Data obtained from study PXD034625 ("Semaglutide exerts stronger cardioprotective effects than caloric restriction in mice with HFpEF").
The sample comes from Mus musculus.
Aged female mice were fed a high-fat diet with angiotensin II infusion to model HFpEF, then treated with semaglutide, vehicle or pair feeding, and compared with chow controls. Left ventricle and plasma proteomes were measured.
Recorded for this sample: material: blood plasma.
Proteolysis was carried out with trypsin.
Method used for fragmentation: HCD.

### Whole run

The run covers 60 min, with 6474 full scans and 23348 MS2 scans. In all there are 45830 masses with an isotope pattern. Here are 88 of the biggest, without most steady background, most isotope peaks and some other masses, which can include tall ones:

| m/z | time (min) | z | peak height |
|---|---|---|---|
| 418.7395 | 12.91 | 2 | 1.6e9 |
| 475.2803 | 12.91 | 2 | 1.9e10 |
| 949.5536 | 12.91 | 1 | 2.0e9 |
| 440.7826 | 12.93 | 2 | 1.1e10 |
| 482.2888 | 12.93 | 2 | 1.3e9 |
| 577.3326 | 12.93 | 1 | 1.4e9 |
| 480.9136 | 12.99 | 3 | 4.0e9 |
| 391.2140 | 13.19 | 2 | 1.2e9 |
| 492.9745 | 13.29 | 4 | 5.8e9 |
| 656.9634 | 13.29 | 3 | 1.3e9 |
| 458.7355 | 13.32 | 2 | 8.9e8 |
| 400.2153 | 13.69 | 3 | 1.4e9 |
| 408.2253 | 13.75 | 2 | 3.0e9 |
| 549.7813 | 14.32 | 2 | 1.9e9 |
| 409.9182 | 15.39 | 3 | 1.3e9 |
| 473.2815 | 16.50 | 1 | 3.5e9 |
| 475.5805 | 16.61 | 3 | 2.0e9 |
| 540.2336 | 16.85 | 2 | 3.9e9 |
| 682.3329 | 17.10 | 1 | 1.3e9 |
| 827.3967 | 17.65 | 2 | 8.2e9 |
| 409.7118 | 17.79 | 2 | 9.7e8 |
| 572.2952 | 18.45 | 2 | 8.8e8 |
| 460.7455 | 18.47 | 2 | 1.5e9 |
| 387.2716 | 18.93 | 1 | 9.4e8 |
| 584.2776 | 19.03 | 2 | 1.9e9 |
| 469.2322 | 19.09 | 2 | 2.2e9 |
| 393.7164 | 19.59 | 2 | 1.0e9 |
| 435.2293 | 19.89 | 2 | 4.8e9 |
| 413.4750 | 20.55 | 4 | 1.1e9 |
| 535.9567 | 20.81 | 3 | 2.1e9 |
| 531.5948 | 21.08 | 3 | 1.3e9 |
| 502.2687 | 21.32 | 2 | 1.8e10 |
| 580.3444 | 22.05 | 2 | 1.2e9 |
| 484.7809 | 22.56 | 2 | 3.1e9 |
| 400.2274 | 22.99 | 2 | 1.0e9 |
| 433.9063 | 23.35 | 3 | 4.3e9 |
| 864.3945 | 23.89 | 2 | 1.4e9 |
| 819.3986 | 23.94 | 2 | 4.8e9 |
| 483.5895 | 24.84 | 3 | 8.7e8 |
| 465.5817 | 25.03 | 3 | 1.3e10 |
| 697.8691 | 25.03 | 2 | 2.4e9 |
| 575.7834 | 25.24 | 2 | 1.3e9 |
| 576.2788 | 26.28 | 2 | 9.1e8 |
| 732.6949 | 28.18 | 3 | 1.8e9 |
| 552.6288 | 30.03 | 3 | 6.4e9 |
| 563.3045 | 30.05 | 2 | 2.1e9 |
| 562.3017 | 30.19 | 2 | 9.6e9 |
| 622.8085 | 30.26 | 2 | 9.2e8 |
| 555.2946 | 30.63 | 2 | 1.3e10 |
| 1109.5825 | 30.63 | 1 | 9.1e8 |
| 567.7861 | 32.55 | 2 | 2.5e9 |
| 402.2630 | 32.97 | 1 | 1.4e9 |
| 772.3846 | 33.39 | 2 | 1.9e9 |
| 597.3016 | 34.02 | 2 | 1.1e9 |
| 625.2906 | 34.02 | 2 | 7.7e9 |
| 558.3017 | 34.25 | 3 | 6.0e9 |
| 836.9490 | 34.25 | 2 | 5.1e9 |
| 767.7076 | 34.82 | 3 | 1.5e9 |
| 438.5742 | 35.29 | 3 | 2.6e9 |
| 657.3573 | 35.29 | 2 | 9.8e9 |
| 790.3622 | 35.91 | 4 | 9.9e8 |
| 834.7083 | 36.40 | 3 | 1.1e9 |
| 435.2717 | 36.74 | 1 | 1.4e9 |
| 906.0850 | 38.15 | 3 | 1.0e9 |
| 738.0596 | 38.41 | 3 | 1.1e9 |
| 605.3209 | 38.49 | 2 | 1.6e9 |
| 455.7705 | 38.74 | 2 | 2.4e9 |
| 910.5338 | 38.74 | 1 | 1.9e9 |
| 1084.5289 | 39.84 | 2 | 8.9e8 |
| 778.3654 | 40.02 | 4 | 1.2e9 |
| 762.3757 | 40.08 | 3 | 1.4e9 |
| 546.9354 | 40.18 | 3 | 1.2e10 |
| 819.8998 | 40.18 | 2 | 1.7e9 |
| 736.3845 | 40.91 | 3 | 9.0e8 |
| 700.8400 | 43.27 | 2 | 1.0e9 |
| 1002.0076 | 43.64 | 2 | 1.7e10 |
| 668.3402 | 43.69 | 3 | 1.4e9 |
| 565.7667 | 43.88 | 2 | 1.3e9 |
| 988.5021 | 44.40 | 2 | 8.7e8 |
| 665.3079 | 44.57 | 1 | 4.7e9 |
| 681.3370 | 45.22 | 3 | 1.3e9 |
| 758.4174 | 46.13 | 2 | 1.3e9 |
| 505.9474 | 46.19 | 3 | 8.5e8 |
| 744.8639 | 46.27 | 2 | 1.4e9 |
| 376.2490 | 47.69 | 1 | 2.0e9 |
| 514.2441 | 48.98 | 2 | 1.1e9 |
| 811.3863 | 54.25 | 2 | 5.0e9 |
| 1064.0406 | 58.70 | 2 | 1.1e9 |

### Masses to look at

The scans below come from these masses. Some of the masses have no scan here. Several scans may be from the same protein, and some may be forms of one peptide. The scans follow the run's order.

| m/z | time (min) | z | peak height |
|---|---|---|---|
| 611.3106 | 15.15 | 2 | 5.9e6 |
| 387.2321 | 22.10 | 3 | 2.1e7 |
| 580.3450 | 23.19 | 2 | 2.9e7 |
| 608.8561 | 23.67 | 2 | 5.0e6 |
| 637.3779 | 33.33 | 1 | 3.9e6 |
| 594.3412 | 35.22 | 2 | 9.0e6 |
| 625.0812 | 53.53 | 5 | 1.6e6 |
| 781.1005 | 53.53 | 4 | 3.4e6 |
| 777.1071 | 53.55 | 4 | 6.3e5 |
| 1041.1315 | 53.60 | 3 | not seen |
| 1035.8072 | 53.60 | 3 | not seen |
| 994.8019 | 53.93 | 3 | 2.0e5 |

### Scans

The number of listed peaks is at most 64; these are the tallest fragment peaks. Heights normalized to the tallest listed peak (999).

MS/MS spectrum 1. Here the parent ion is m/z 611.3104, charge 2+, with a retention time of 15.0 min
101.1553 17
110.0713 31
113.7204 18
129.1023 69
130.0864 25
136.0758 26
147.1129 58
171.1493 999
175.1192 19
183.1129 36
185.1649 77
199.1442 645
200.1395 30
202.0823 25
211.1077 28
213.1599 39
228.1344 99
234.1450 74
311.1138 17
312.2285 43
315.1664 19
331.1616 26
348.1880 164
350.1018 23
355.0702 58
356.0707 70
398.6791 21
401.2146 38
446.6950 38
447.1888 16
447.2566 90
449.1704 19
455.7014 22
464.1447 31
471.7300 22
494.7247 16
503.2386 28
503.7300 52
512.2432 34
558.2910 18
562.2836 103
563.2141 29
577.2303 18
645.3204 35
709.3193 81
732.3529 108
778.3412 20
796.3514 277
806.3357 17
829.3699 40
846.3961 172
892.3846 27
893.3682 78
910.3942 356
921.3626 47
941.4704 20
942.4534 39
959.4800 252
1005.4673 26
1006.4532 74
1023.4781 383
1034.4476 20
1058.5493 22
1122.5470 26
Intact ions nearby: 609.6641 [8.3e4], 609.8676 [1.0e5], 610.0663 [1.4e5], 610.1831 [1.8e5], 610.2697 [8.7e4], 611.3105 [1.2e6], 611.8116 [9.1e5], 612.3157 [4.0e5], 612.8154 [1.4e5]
Peptide matches:
  VVLNSM(ox)DVNSK (confidence 99%)
Source protein: Tyrosine-protein phosphatase non-receptor type substrate 1 (Sirpa, P97797)
Peak annotations: 129.1023 y1-H2O, 130.0864 y1-NH3, 147.1129 y1, 171.1493 a2, 185.1649 int(VL-CO), 199.1442 b2, 200.1395 int(LN-CO), 202.0823 int(NS), 213.1599 int(VL), 228.1344 int(LN), 234.1450 y2, 312.2285 b3, 315.1664 int(LNS), 331.1616 y3-NH3, 348.1880 y3, 350.1018 int(SM(ox)D), 398.6791 y7^2, 446.6950 y8-H2O^2, 447.1888 y8-NH3^2, 447.2566 y4, 449.1704 int(SM(ox)DV), 455.7014 y8^2, 464.1447 int(NSM(ox)D), 503.2386 y9-H2O^2, 503.7300 y9-NH3^2, 512.2432 y9^2, 562.2836 y5, 645.3204 y6-CH4SO, 709.3193 y6, 732.3529 y7-CH4SO, 778.3412 y7-H2O, 796.3514 y7, 846.3961 y8-CH4SO, 892.3846 y8-H2O, 893.3682 y8-NH3, 910.3942 y8, 959.4800 y9-CH4SO, 1005.4673 y9-H2O, 1006.4532 y9-NH3, 1023.4781 y9, 1058.5493 y10-CH4SO, 1122.5470 y10

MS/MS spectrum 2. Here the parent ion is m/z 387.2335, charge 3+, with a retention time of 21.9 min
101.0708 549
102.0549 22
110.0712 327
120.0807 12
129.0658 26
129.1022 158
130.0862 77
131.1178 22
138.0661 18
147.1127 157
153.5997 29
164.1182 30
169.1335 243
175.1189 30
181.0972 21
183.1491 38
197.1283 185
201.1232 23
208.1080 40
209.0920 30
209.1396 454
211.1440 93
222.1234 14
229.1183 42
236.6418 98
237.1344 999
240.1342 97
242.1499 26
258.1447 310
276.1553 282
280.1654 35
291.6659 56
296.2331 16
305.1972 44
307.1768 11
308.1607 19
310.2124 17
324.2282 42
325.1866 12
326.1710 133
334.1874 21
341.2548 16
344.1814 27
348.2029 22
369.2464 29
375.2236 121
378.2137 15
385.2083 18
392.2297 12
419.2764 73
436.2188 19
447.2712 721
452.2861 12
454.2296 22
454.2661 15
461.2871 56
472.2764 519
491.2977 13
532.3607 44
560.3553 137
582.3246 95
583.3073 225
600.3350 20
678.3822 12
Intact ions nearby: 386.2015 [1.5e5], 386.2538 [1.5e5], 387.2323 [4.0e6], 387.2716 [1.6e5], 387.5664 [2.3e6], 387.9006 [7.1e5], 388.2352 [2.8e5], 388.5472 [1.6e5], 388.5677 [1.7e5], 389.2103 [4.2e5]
Peptide matches:
  HVPLIQPVEK (confidence 99%)
Source protein: Fetuin-B (Fetub, Q9QXC1)
Peak annotations: 101.0708 imm Q, 102.0549 imm E, 110.0712 imm H, 129.1022 y1-H2O, 130.0862 y1-NH3, 147.1127 y1, 169.1335 int(VP-CO), 183.1491 int(PL-CO), 197.1283 int(VP), 201.1232 int(VE-CO), 209.1396 a2, 211.1440 int(PL), 229.1183 int(VE), 236.6418 y4^2, 237.1344 b2, 242.1499 int(IQ), 258.1447 y2-H2O, 276.1553 y2, 291.6659 y5-H2O^2, 308.1607 int(PVE-H2O), 310.2124 int(VPL), 324.2282 int(PLI), 325.1866 int(QPV), 326.1710 int(PVE), 334.1874 b3, 375.2236 y3, 419.2764 a4, 447.2712 b4, 452.2861 int(PLIQ), 454.2296 int(QPVE), 454.2661 y4-H2O, 472.2764 y4, 532.3607 a5, 560.3553 b5, 582.3246 y5-H2O, 583.3073 y5-NH3, 600.3350 y5

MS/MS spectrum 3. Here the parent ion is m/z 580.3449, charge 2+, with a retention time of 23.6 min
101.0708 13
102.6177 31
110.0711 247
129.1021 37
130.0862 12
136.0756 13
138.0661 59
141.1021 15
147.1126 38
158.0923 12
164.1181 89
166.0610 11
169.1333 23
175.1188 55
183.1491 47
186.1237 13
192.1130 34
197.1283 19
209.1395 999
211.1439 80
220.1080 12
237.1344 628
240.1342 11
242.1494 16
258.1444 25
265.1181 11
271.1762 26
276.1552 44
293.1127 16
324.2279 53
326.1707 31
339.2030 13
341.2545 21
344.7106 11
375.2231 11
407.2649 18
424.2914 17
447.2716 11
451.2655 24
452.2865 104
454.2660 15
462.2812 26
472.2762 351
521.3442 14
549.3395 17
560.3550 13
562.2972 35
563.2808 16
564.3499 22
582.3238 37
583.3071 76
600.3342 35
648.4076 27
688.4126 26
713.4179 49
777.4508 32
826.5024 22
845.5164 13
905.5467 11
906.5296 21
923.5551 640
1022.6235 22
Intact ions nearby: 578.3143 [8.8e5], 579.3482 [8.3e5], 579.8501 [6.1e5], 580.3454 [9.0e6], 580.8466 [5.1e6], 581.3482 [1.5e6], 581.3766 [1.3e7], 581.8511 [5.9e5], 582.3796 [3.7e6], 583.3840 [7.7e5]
The same neutral mass as scan 2, in a different charge state, but 2 min later. The peaks in common include that scan's b2, b4, b5, y1, y2, y3, y4 and y5.
Peptide matches:
  HVPLIQPVEK (confidence 99%)
Source protein: Fetuin-B (Fetub, Q9QXC1)
Peak annotations: 101.0708 imm Q, 110.0711 imm H, 129.1021 y1-H2O, 130.0862 y1-NH3, 147.1126 y1, 169.1333 int(VP-CO), 183.1491 int(PL-CO), 197.1283 int(VP), 209.1395 a2, 211.1439 int(PL), 237.1344 b2, 242.1494 int(IQ), 258.1444 y2-H2O, 276.1552 y2, 324.2279 int(PLI), 326.1707 int(PVE), 339.2030 int(IQP), 344.7106 b6^2, 375.2231 y3, 447.2716 b4, 452.2865 int(PLIQ), 454.2660 y4-H2O, 462.2812 y8^2, 472.2762 y4, 549.3395 int(PLIQP), 560.3550 b5, 582.3238 y5-H2O, 583.3071 y5-NH3, 600.3342 y5, 648.4076 int(PLIQPV), 688.4126 b6, 713.4179 y6, 826.5024 y7, 905.5467 y8-H2O, 906.5296 y8-NH3, 923.5551 y8, 1022.6235 y9

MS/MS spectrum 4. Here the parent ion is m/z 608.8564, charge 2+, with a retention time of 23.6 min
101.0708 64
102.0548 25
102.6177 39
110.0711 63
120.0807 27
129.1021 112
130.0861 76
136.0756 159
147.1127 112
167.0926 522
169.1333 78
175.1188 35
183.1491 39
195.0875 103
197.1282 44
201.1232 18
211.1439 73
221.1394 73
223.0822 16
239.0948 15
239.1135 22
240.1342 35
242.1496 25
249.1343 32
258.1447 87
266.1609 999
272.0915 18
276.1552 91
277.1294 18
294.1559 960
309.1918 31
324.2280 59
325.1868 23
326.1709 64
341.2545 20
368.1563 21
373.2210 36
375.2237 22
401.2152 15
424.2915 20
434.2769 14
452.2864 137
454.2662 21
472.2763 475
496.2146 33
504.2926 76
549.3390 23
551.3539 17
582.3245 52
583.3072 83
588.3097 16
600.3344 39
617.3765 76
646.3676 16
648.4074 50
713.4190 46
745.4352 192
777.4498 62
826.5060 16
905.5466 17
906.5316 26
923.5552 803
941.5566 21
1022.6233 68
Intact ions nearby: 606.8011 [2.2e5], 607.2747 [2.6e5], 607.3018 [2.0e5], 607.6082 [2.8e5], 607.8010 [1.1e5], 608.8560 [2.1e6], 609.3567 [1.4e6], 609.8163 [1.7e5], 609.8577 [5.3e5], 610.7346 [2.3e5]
Relative to scan 2, this peptide measures about 57.02 Da heavier. Shared peaks include that scan's y1, y2, y3, y4 and y5. Shifted by that mass: that scan's b2 to 294.1559, b4 to 504.2926, b5 to 617.3765.
Peptide matches:
  H(cam)VPLIQPVEK (confidence 70%)
  (cam)-HVPLIQPVEK (confidence 20%)
Source protein: Fetuin-B (Fetub, Q9QXC1)
Peak annotations, assuming the first: 101.0708 imm Q, 102.0548 imm E, 110.0711 imm H, 129.1021 y1-H2O, 130.0861 y1-NH3, 147.1127 y1, 167.0926 a1, 169.1333 int(VP-CO), 183.1491 int(PL-CO), 197.1282 int(VP), 211.1439 int(PL), 242.1496 int(IQ), 258.1447 y2-H2O, 266.1609 a2, 276.1552 y2, 294.1559 b2, 309.1918 b5^2, 324.2280 int(PLI), 325.1868 int(QPV), 326.1709 int(PVE), 373.2210 b6^2, 375.2237 y3, 452.2864 int(PLIQ), 454.2662 y4-H2O, 472.2763 y4, 504.2926 b4, 549.3390 int(PLIQP), 582.3245 y5-H2O, 583.3072 y5-NH3, 600.3344 y5, 617.3765 b5, 648.4074 int(PLIQPV), 713.4190 y6, 745.4352 b6, 826.5060 y7, 905.5466 y8-H2O, 906.5316 y8-NH3, 923.5552 y8, 941.5566 b8, 1022.6233 y9

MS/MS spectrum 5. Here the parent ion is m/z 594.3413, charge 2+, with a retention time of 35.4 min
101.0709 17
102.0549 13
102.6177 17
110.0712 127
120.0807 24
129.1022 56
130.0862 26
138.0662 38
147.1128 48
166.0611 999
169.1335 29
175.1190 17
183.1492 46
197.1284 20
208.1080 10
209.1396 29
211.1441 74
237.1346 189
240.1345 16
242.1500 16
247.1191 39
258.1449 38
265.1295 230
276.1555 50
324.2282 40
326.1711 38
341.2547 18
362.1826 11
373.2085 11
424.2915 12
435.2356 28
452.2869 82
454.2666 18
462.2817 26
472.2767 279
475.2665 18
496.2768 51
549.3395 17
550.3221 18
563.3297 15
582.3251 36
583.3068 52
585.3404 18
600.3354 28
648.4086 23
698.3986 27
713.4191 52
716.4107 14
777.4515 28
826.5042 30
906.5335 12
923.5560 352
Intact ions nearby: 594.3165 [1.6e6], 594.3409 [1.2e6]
Against scan 2, this peptide measures about 27.99 Da heavier. The peaks in common include that scan's y1, y2, y4 and y5. Shifted by that mass: that scan's b2 to 265.1295, b3 to 362.1826, b4 to 475.2665.
Peptide matches:
  (fo)-HVPLIQPVEK (confidence 90%)
Source protein: Fetuin-B (Fetub, Q9QXC1)
Peak annotations: 101.0709 imm Q, 102.0549 imm E, 110.0712 imm H, 129.1022 y1-H2O, 130.0862 y1-NH3, 138.0662 a1, 147.1128 y1, 166.0611 b1, 169.1335 int(VP-CO), 183.1492 int(PL-CO), 197.1284 int(VP), 211.1441 int(PL), 237.1346 a2, 242.1500 int(IQ), 247.1191 b2-H2O, 258.1449 y2-H2O, 265.1295 b2, 276.1555 y2, 324.2282 int(PLI), 326.1711 int(PVE), 362.1826 b3, 452.2869 int(PLIQ), 454.2666 y4-H2O, 462.2817 y8^2, 472.2767 y4, 475.2665 b4, 549.3395 int(PLIQP), 582.3251 y5-H2O, 583.3068 y5-NH3, 585.3404 prec-H2O^2, 600.3354 y5, 648.4086 int(PLIQPV), 698.3986 b6-H2O, 713.4191 y6, 716.4107 b6, 826.5042 y7, 906.5335 y8-NH3, 923.5560 y8

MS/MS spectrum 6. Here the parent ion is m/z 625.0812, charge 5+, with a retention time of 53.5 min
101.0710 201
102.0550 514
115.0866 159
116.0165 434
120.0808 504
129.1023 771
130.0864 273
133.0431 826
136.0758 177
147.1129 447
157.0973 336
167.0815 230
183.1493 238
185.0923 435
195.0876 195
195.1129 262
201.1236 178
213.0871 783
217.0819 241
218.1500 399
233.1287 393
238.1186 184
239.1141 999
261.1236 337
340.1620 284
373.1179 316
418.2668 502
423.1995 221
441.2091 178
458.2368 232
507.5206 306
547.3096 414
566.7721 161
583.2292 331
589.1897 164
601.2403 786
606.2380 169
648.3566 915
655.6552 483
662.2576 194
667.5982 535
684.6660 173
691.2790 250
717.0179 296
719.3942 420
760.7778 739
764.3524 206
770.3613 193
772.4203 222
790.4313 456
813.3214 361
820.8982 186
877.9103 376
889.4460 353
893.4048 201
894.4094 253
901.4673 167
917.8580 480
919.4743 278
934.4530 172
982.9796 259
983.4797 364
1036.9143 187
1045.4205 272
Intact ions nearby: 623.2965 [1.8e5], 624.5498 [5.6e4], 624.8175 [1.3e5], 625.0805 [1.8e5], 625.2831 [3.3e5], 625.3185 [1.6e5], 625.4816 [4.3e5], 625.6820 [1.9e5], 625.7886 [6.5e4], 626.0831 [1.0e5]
Peptide matches:
  THTTC(cam)PDC(cam)PSPIDLSNPSALEAATESLAK with a calcium ion in place of two protons (+37.947 Da); the site is not settled (confidence 90%)
Source protein: Fetuin-B (Fetub, Q9QXC1)
Peak annotations: 102.0550 imm E, 129.1023 y1-H2O, 130.0864 y1-NH3, 133.0431 imm C(cam), 147.1129 y1, 157.0973 int(PS-CO), 167.0815 int(PS-H2O), 185.0923 int(PS), 201.1236 y2-NH3, 213.0871 int(PD), 217.0819 int(ES), 218.1500 y2, 239.1141 b2, 340.1620 b3, 373.1179 int(C(cam)PD), 418.2668 y4, 423.1995 b4-H2O, 441.2091 b4, 547.3096 y5, 583.2292 b5-H2O, 601.2403 b5, 648.3566 y6, 719.3942 y7, 760.7778 b13^2, 772.4203 y8-H2O, 790.4313 y8, 813.3214 b7, 877.9103 y17^2, 901.4673 y9-H2O, 917.8580 b16^2, 919.4743 y9, 934.4530 y18^2, 982.9796 y19^2, 983.4797 y19^2+i, 1036.9143 b19-NH3^2, 1045.4205 b19^2

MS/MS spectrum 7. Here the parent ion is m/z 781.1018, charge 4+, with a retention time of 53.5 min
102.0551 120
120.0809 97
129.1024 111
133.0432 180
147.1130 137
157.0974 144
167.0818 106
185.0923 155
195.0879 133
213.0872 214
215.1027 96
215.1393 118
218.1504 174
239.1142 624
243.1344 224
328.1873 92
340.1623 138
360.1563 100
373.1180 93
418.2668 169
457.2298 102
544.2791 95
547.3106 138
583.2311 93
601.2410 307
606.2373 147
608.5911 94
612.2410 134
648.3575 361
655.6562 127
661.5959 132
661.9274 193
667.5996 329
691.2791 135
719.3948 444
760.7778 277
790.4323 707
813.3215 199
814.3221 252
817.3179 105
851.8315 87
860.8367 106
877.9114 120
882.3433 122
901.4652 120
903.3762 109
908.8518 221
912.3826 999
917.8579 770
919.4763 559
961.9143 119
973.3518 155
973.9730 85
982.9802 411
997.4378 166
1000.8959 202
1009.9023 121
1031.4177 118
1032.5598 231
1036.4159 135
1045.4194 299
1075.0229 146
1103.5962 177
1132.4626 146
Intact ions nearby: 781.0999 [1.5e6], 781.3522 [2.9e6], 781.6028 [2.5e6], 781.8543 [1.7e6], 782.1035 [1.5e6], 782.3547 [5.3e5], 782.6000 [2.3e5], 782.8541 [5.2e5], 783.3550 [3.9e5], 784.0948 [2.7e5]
Same neutral mass as scan 6, at another charge and at about the same time. A modification may sit on another residue here, which would move the fragments between the two sites. Recurring here: that scan's y4, y5, y6, y7, y8, y9, y17^2 and y19^2.
Peptide matches:
  THTTC(cam)PDC(cam)PSPIDLSNPSALEAATESLAK with a potassium ion in place of a proton (+37.956 Da); the site is not settled (confidence 90%)
Source protein: Fetuin-B (Fetub, Q9QXC1)
Peak annotations: 102.0551 imm E, 129.1024 y1-H2O, 133.0432 imm C(cam), 147.1130 y1, 157.0974 int(PS-CO), 167.0818 int(PS-H2O), 185.0923 int(PS), 213.0872 int(PD), 215.1393 int(LE-CO), 218.1504 y2, 239.1142 b2, 243.1344 int(LE), 340.1623 b3, 373.1180 int(C(cam)PD), 418.2668 y4, 547.3106 y5, 583.2311 b5-H2O, 601.2410 b5, 648.3575 y6, 719.3948 y7, 760.7778 b13^2, 790.4323 y8, 813.3215 b7, 817.3179 b14^2, 851.8315 b15-H2O^2, 860.8367 b15^2, 877.9114 y17^2, 901.4652 y9-H2O, 908.8518 b16-H2O^2, 917.8579 b16^2, 919.4763 y9, 973.3518 b8, 973.9730 y19-H2O^2, 982.9802 y19^2, 1000.8959 b18-H2O^2, 1009.9023 b18^2, 1032.5598 y10, 1036.4159 b19-H2O^2, 1045.4194 b19^2, 1075.0229 y21^2, 1103.5962 y11

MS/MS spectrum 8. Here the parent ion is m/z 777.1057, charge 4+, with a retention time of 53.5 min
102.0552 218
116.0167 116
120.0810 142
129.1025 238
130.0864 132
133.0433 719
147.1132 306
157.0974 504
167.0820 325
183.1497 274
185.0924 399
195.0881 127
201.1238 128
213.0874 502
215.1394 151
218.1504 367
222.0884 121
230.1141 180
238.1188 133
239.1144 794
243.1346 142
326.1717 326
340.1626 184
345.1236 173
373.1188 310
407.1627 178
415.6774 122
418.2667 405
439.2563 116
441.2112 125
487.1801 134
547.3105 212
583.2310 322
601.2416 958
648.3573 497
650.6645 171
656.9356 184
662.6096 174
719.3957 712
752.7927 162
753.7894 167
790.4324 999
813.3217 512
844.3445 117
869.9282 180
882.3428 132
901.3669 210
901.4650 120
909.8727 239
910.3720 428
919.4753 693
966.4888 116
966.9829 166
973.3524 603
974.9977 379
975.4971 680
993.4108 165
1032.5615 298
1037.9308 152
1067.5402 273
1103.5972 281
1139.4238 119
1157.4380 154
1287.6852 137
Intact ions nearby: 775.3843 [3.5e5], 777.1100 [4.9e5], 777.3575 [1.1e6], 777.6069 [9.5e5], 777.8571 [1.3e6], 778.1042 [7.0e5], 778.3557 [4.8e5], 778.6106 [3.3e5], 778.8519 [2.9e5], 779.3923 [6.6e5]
Compared with scan 6, this peptide measures about 15.98 Da lighter. Shared peaks include that scan's y1, y2, y4, y5, y6, y7, y8 and y9. Moved by the same mass, divided by the ion's charge: scan 6's b13^2 to 752.7927, b16^2 to 909.8727, y17^2 to 869.9282, y19^2 to 974.9977.
Peptide matches:
  THTTC(cam)PDC(cam)PSPIDLSNPSALEAATESLAK and a sodium ion in place of a proton (+21.982 Da), position not fixed by the fragments (confidence 90%)
Source protein: Fetuin-B (Fetub, Q9QXC1)
Peak annotations: 102.0552 imm E, 129.1025 y1-H2O, 130.0864 y1-NH3, 133.0433 imm C(cam), 147.1132 y1, 157.0974 int(PS-CO), 167.0820 int(PS-H2O), 185.0924 int(PS), 201.1238 y2-NH3, 213.0874 int(PD), 215.1394 int(LE-CO), 218.1504 y2, 239.1144 b2, 243.1346 int(LE), 340.1626 b3, 345.1236 int(C(cam)PS), 373.1188 int(C(cam)PD), 407.1627 b7^2, 418.2667 y4, 441.2112 b4, 487.1801 b8^2, 547.3105 y5, 583.2310 b5-H2O, 601.2416 b5, 648.3573 y6, 719.3957 y7, 752.7927 b13^2, 790.4324 y8, 813.3217 b7, 869.9282 y17^2, 901.3669 b16-NH3^2, 901.4650 y9-H2O, 909.8727 b16^2, 910.3720 b16^2+i, 919.4753 y9, 966.4888 y19-NH3^2, 966.9829 y19-NH3^2+i, 973.3524 b8, 974.9977 y19^2, 975.4971 y19^2+i, 993.4108 b18-NH3^2, 1032.5615 y10, 1103.5972 y11, 1139.4238 b10-H2O, 1157.4380 b10, 1287.6852 y13

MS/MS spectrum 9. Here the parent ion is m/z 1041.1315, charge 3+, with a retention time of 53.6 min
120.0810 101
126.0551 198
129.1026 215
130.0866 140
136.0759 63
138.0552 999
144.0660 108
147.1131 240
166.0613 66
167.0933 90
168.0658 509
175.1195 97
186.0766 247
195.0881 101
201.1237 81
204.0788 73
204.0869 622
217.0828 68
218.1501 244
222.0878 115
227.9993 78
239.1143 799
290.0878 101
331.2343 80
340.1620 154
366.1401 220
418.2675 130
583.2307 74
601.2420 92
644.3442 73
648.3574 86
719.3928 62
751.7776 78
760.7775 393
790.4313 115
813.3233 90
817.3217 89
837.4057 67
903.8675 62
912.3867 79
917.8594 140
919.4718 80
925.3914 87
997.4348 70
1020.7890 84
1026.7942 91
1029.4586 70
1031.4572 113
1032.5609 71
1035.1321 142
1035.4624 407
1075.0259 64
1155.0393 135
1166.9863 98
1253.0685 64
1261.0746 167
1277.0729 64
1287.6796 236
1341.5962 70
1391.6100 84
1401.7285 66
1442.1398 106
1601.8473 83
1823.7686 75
The same neutral mass as scan 6, at another charge and at about the same time. Recurring here: that scan's b16^2, y1, y2, y4, y6, y7, y8 and y9.
Peptide matches:
  THTTC(cam)PDC(cam)PSPIDLSNPSALEAATESLAK, carrying a calcium ion in place of two protons (+37.947 Da) at an undetermined site (confidence 90%)
Source protein: Fetuin-B (Fetub, Q9QXC1)
Peak annotations: 129.1026 y1-H2O, 130.0866 y1-NH3, 147.1131 y1, 201.1237 y2-NH3, 217.0828 int(ES), 218.1501 y2, 239.1143 b2, 331.2343 y3, 340.1620 b3, 418.2675 y4, 583.2307 b5-H2O, 601.2420 b5, 644.3442 y13^2, 648.3574 y6, 719.3928 y7, 751.7776 b13-H2O^2, 760.7775 b13^2, 790.4313 y8, 813.3233 b7, 817.3217 b14^2, 917.8594 b16^2, 919.4718 y9, 1032.5609 y10, 1035.1321 prec-H2O^3, 1035.4624 prec-NH3^3, 1075.0259 y21^2, 1155.0393 y22^2, 1261.0746 y24^2, 1287.6796 y13, 1391.6100 y26^2, 1401.7285 y14, 1442.1398 y27^2, 1601.8473 y16

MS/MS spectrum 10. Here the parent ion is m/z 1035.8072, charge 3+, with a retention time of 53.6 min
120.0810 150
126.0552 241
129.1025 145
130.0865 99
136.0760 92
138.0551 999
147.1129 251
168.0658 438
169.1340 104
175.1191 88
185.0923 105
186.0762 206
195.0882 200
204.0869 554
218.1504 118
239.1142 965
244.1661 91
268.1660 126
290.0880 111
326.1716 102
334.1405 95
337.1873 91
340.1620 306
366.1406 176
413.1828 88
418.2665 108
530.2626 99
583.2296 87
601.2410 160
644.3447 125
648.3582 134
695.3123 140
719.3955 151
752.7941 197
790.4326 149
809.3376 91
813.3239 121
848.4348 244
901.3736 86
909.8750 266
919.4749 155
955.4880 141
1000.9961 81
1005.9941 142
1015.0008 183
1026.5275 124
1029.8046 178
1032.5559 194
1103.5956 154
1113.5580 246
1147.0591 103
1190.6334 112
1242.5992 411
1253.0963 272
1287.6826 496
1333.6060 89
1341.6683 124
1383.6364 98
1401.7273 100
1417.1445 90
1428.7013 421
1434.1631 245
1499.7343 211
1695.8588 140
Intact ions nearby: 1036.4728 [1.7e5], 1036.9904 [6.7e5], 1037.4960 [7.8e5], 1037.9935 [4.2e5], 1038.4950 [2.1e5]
The same neutral mass as scan 8, at another charge and at about the same time. Shared peaks include that scan's y4, y6, y7, y8, y9, y10, y11 and y13.
Peptide matches:
  THTTC(cam)PDC(cam)PSPIDLSNPSALEAATESLAK + a sodium ion in place of a proton (+21.982 Da) (site open) (confidence 90%)
Source protein: Fetuin-B (Fetub, Q9QXC1)
Peak annotations: 129.1025 y1-H2O, 130.0865 y1-NH3, 147.1129 y1, 185.0923 int(PS), 218.1504 y2, 239.1142 b2, 340.1620 b3, 418.2665 y4, 583.2296 b5-H2O, 601.2410 b5, 644.3447 y13^2, 648.3582 y6, 719.3955 y7, 752.7941 b13^2, 790.4326 y8, 809.3376 b14^2, 813.3239 b7, 909.8750 b16^2, 919.4749 y9, 1029.8046 prec-H2O^3, 1032.5559 y10, 1103.5956 y11, 1147.0591 y22^2, 1190.6334 y12, 1253.0963 y24^2, 1287.6826 y13, 1383.6364 y26^2, 1401.7273 y14, 1434.1631 y27^2

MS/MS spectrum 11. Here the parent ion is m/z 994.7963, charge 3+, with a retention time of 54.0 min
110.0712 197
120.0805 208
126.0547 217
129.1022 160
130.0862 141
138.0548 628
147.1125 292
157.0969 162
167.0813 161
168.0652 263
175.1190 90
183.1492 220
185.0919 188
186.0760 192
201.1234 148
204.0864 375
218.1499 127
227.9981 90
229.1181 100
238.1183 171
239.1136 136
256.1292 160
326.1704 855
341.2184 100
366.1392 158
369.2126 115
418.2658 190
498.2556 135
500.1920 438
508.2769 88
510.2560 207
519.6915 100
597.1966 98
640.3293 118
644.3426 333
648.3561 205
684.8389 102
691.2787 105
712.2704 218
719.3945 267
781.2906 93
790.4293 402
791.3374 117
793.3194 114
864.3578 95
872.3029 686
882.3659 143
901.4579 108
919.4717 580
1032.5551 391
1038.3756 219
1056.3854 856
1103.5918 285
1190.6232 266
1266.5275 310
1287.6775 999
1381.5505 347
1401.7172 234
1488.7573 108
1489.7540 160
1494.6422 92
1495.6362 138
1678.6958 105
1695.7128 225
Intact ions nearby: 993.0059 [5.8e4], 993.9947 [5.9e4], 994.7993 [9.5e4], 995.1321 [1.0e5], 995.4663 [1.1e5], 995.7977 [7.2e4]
Against scan 8, the neutral mass is about 123.03 Da lighter. Recurring here: scan 8's y4, y6, y7, y8, y9, y10, y11 and y13. Moved by the same mass, divided by the ion's charge: that scan's b13^2 to 691.2787 (b12^2 here).
Peptide matches:
  HTTC(cam)PDC(cam)PSPIDLSNPSALEAATESLAK (confidence 99%)
Source protein: Fetuin-B (Fetub, Q9QXC1)
Peak annotations: 110.0712 imm H, 129.1022 y1-H2O, 130.0862 y1-NH3, 147.1125 y1, 157.0969 int(PS-CO), 167.0813 int(PS-H2O), 185.0919 int(PS), 201.1234 y2-NH3, 218.1499 y2, 229.1181 int(ID), 238.1183 int(PSA-H2O), 239.1136 b2, 256.1292 int(PSA), 326.1704 int(PID), 369.2126 int(PSAL), 418.2658 y4, 498.2556 int(PSALE), 500.1920 b4, 510.2560 int(PSPID), 519.6915 b9-H2O^2, 640.3293 int(PIDLSN), 644.3426 y13^2, 648.3561 y6, 691.2787 b12^2, 712.2704 b6, 719.3945 y7, 790.4293 y8, 791.3374 b14^2, 872.3029 b7, 901.4579 y9-H2O, 919.4717 y9, 1032.5551 y10, 1038.3756 b9-H2O, 1056.3854 b9, 1103.5918 y11, 1190.6232 y12, 1266.5275 b11, 1287.6775 y13, 1381.5505 b12, 1401.7172 y14, 1488.7573 y15, 1489.7540 y15+i, 1494.6422 b13, 1495.6362 b13+i, 1678.6958 b15-NH3, 1695.7128 b15

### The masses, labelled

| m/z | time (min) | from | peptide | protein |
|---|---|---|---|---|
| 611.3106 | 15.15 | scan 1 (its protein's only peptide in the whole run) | VVLNSM(ox)DVNSK | Sirpa (rests on one peptide) |
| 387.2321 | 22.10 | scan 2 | HVPLIQPVEK | Fetub |
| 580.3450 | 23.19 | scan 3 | HVPLIQPVEK | Fetub |
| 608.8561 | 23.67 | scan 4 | H(cam)VPLIQPVEK (site uncertain) | Fetub |
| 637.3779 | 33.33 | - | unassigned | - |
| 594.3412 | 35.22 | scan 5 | (fo)-HVPLIQPVEK | Fetub |
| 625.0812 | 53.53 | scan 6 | THTTC(cam)PDC(cam)PSPIDLSNPSALEAATESLAK and a calcium ion in place of two protons (+37.947 Da), position not fixed by the fragments | Fetub |
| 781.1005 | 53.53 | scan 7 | THTTC(cam)PDC(cam)PSPIDLSNPSALEAATESLAK and a potassium ion in place of a proton (+37.956 Da), position not fixed by the fragments | Fetub |
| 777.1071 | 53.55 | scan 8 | THTTC(cam)PDC(cam)PSPIDLSNPSALEAATESLAK plus a sodium ion in place of a proton (+21.982 Da), site not determined | Fetub |
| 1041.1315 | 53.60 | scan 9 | THTTC(cam)PDC(cam)PSPIDLSNPSALEAATESLAK + a calcium ion in place of two protons (+37.947 Da) (site open) | Fetub |
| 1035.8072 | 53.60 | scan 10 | THTTC(cam)PDC(cam)PSPIDLSNPSALEAATESLAK, carrying a sodium ion in place of a proton (+21.982 Da) at an undetermined site | Fetub |
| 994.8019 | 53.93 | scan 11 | HTTC(cam)PDC(cam)PSPIDLSNPSALEAATESLAK | Fetub |

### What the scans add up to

- Scans 2, 3, 4, 5, 6, 7, 8, 9, 10 and 11: 3 peptides of Fetuin-B (Fetub, Q9QXC1). These scans cover residues 150-178 and 248-257 of its 388 residues.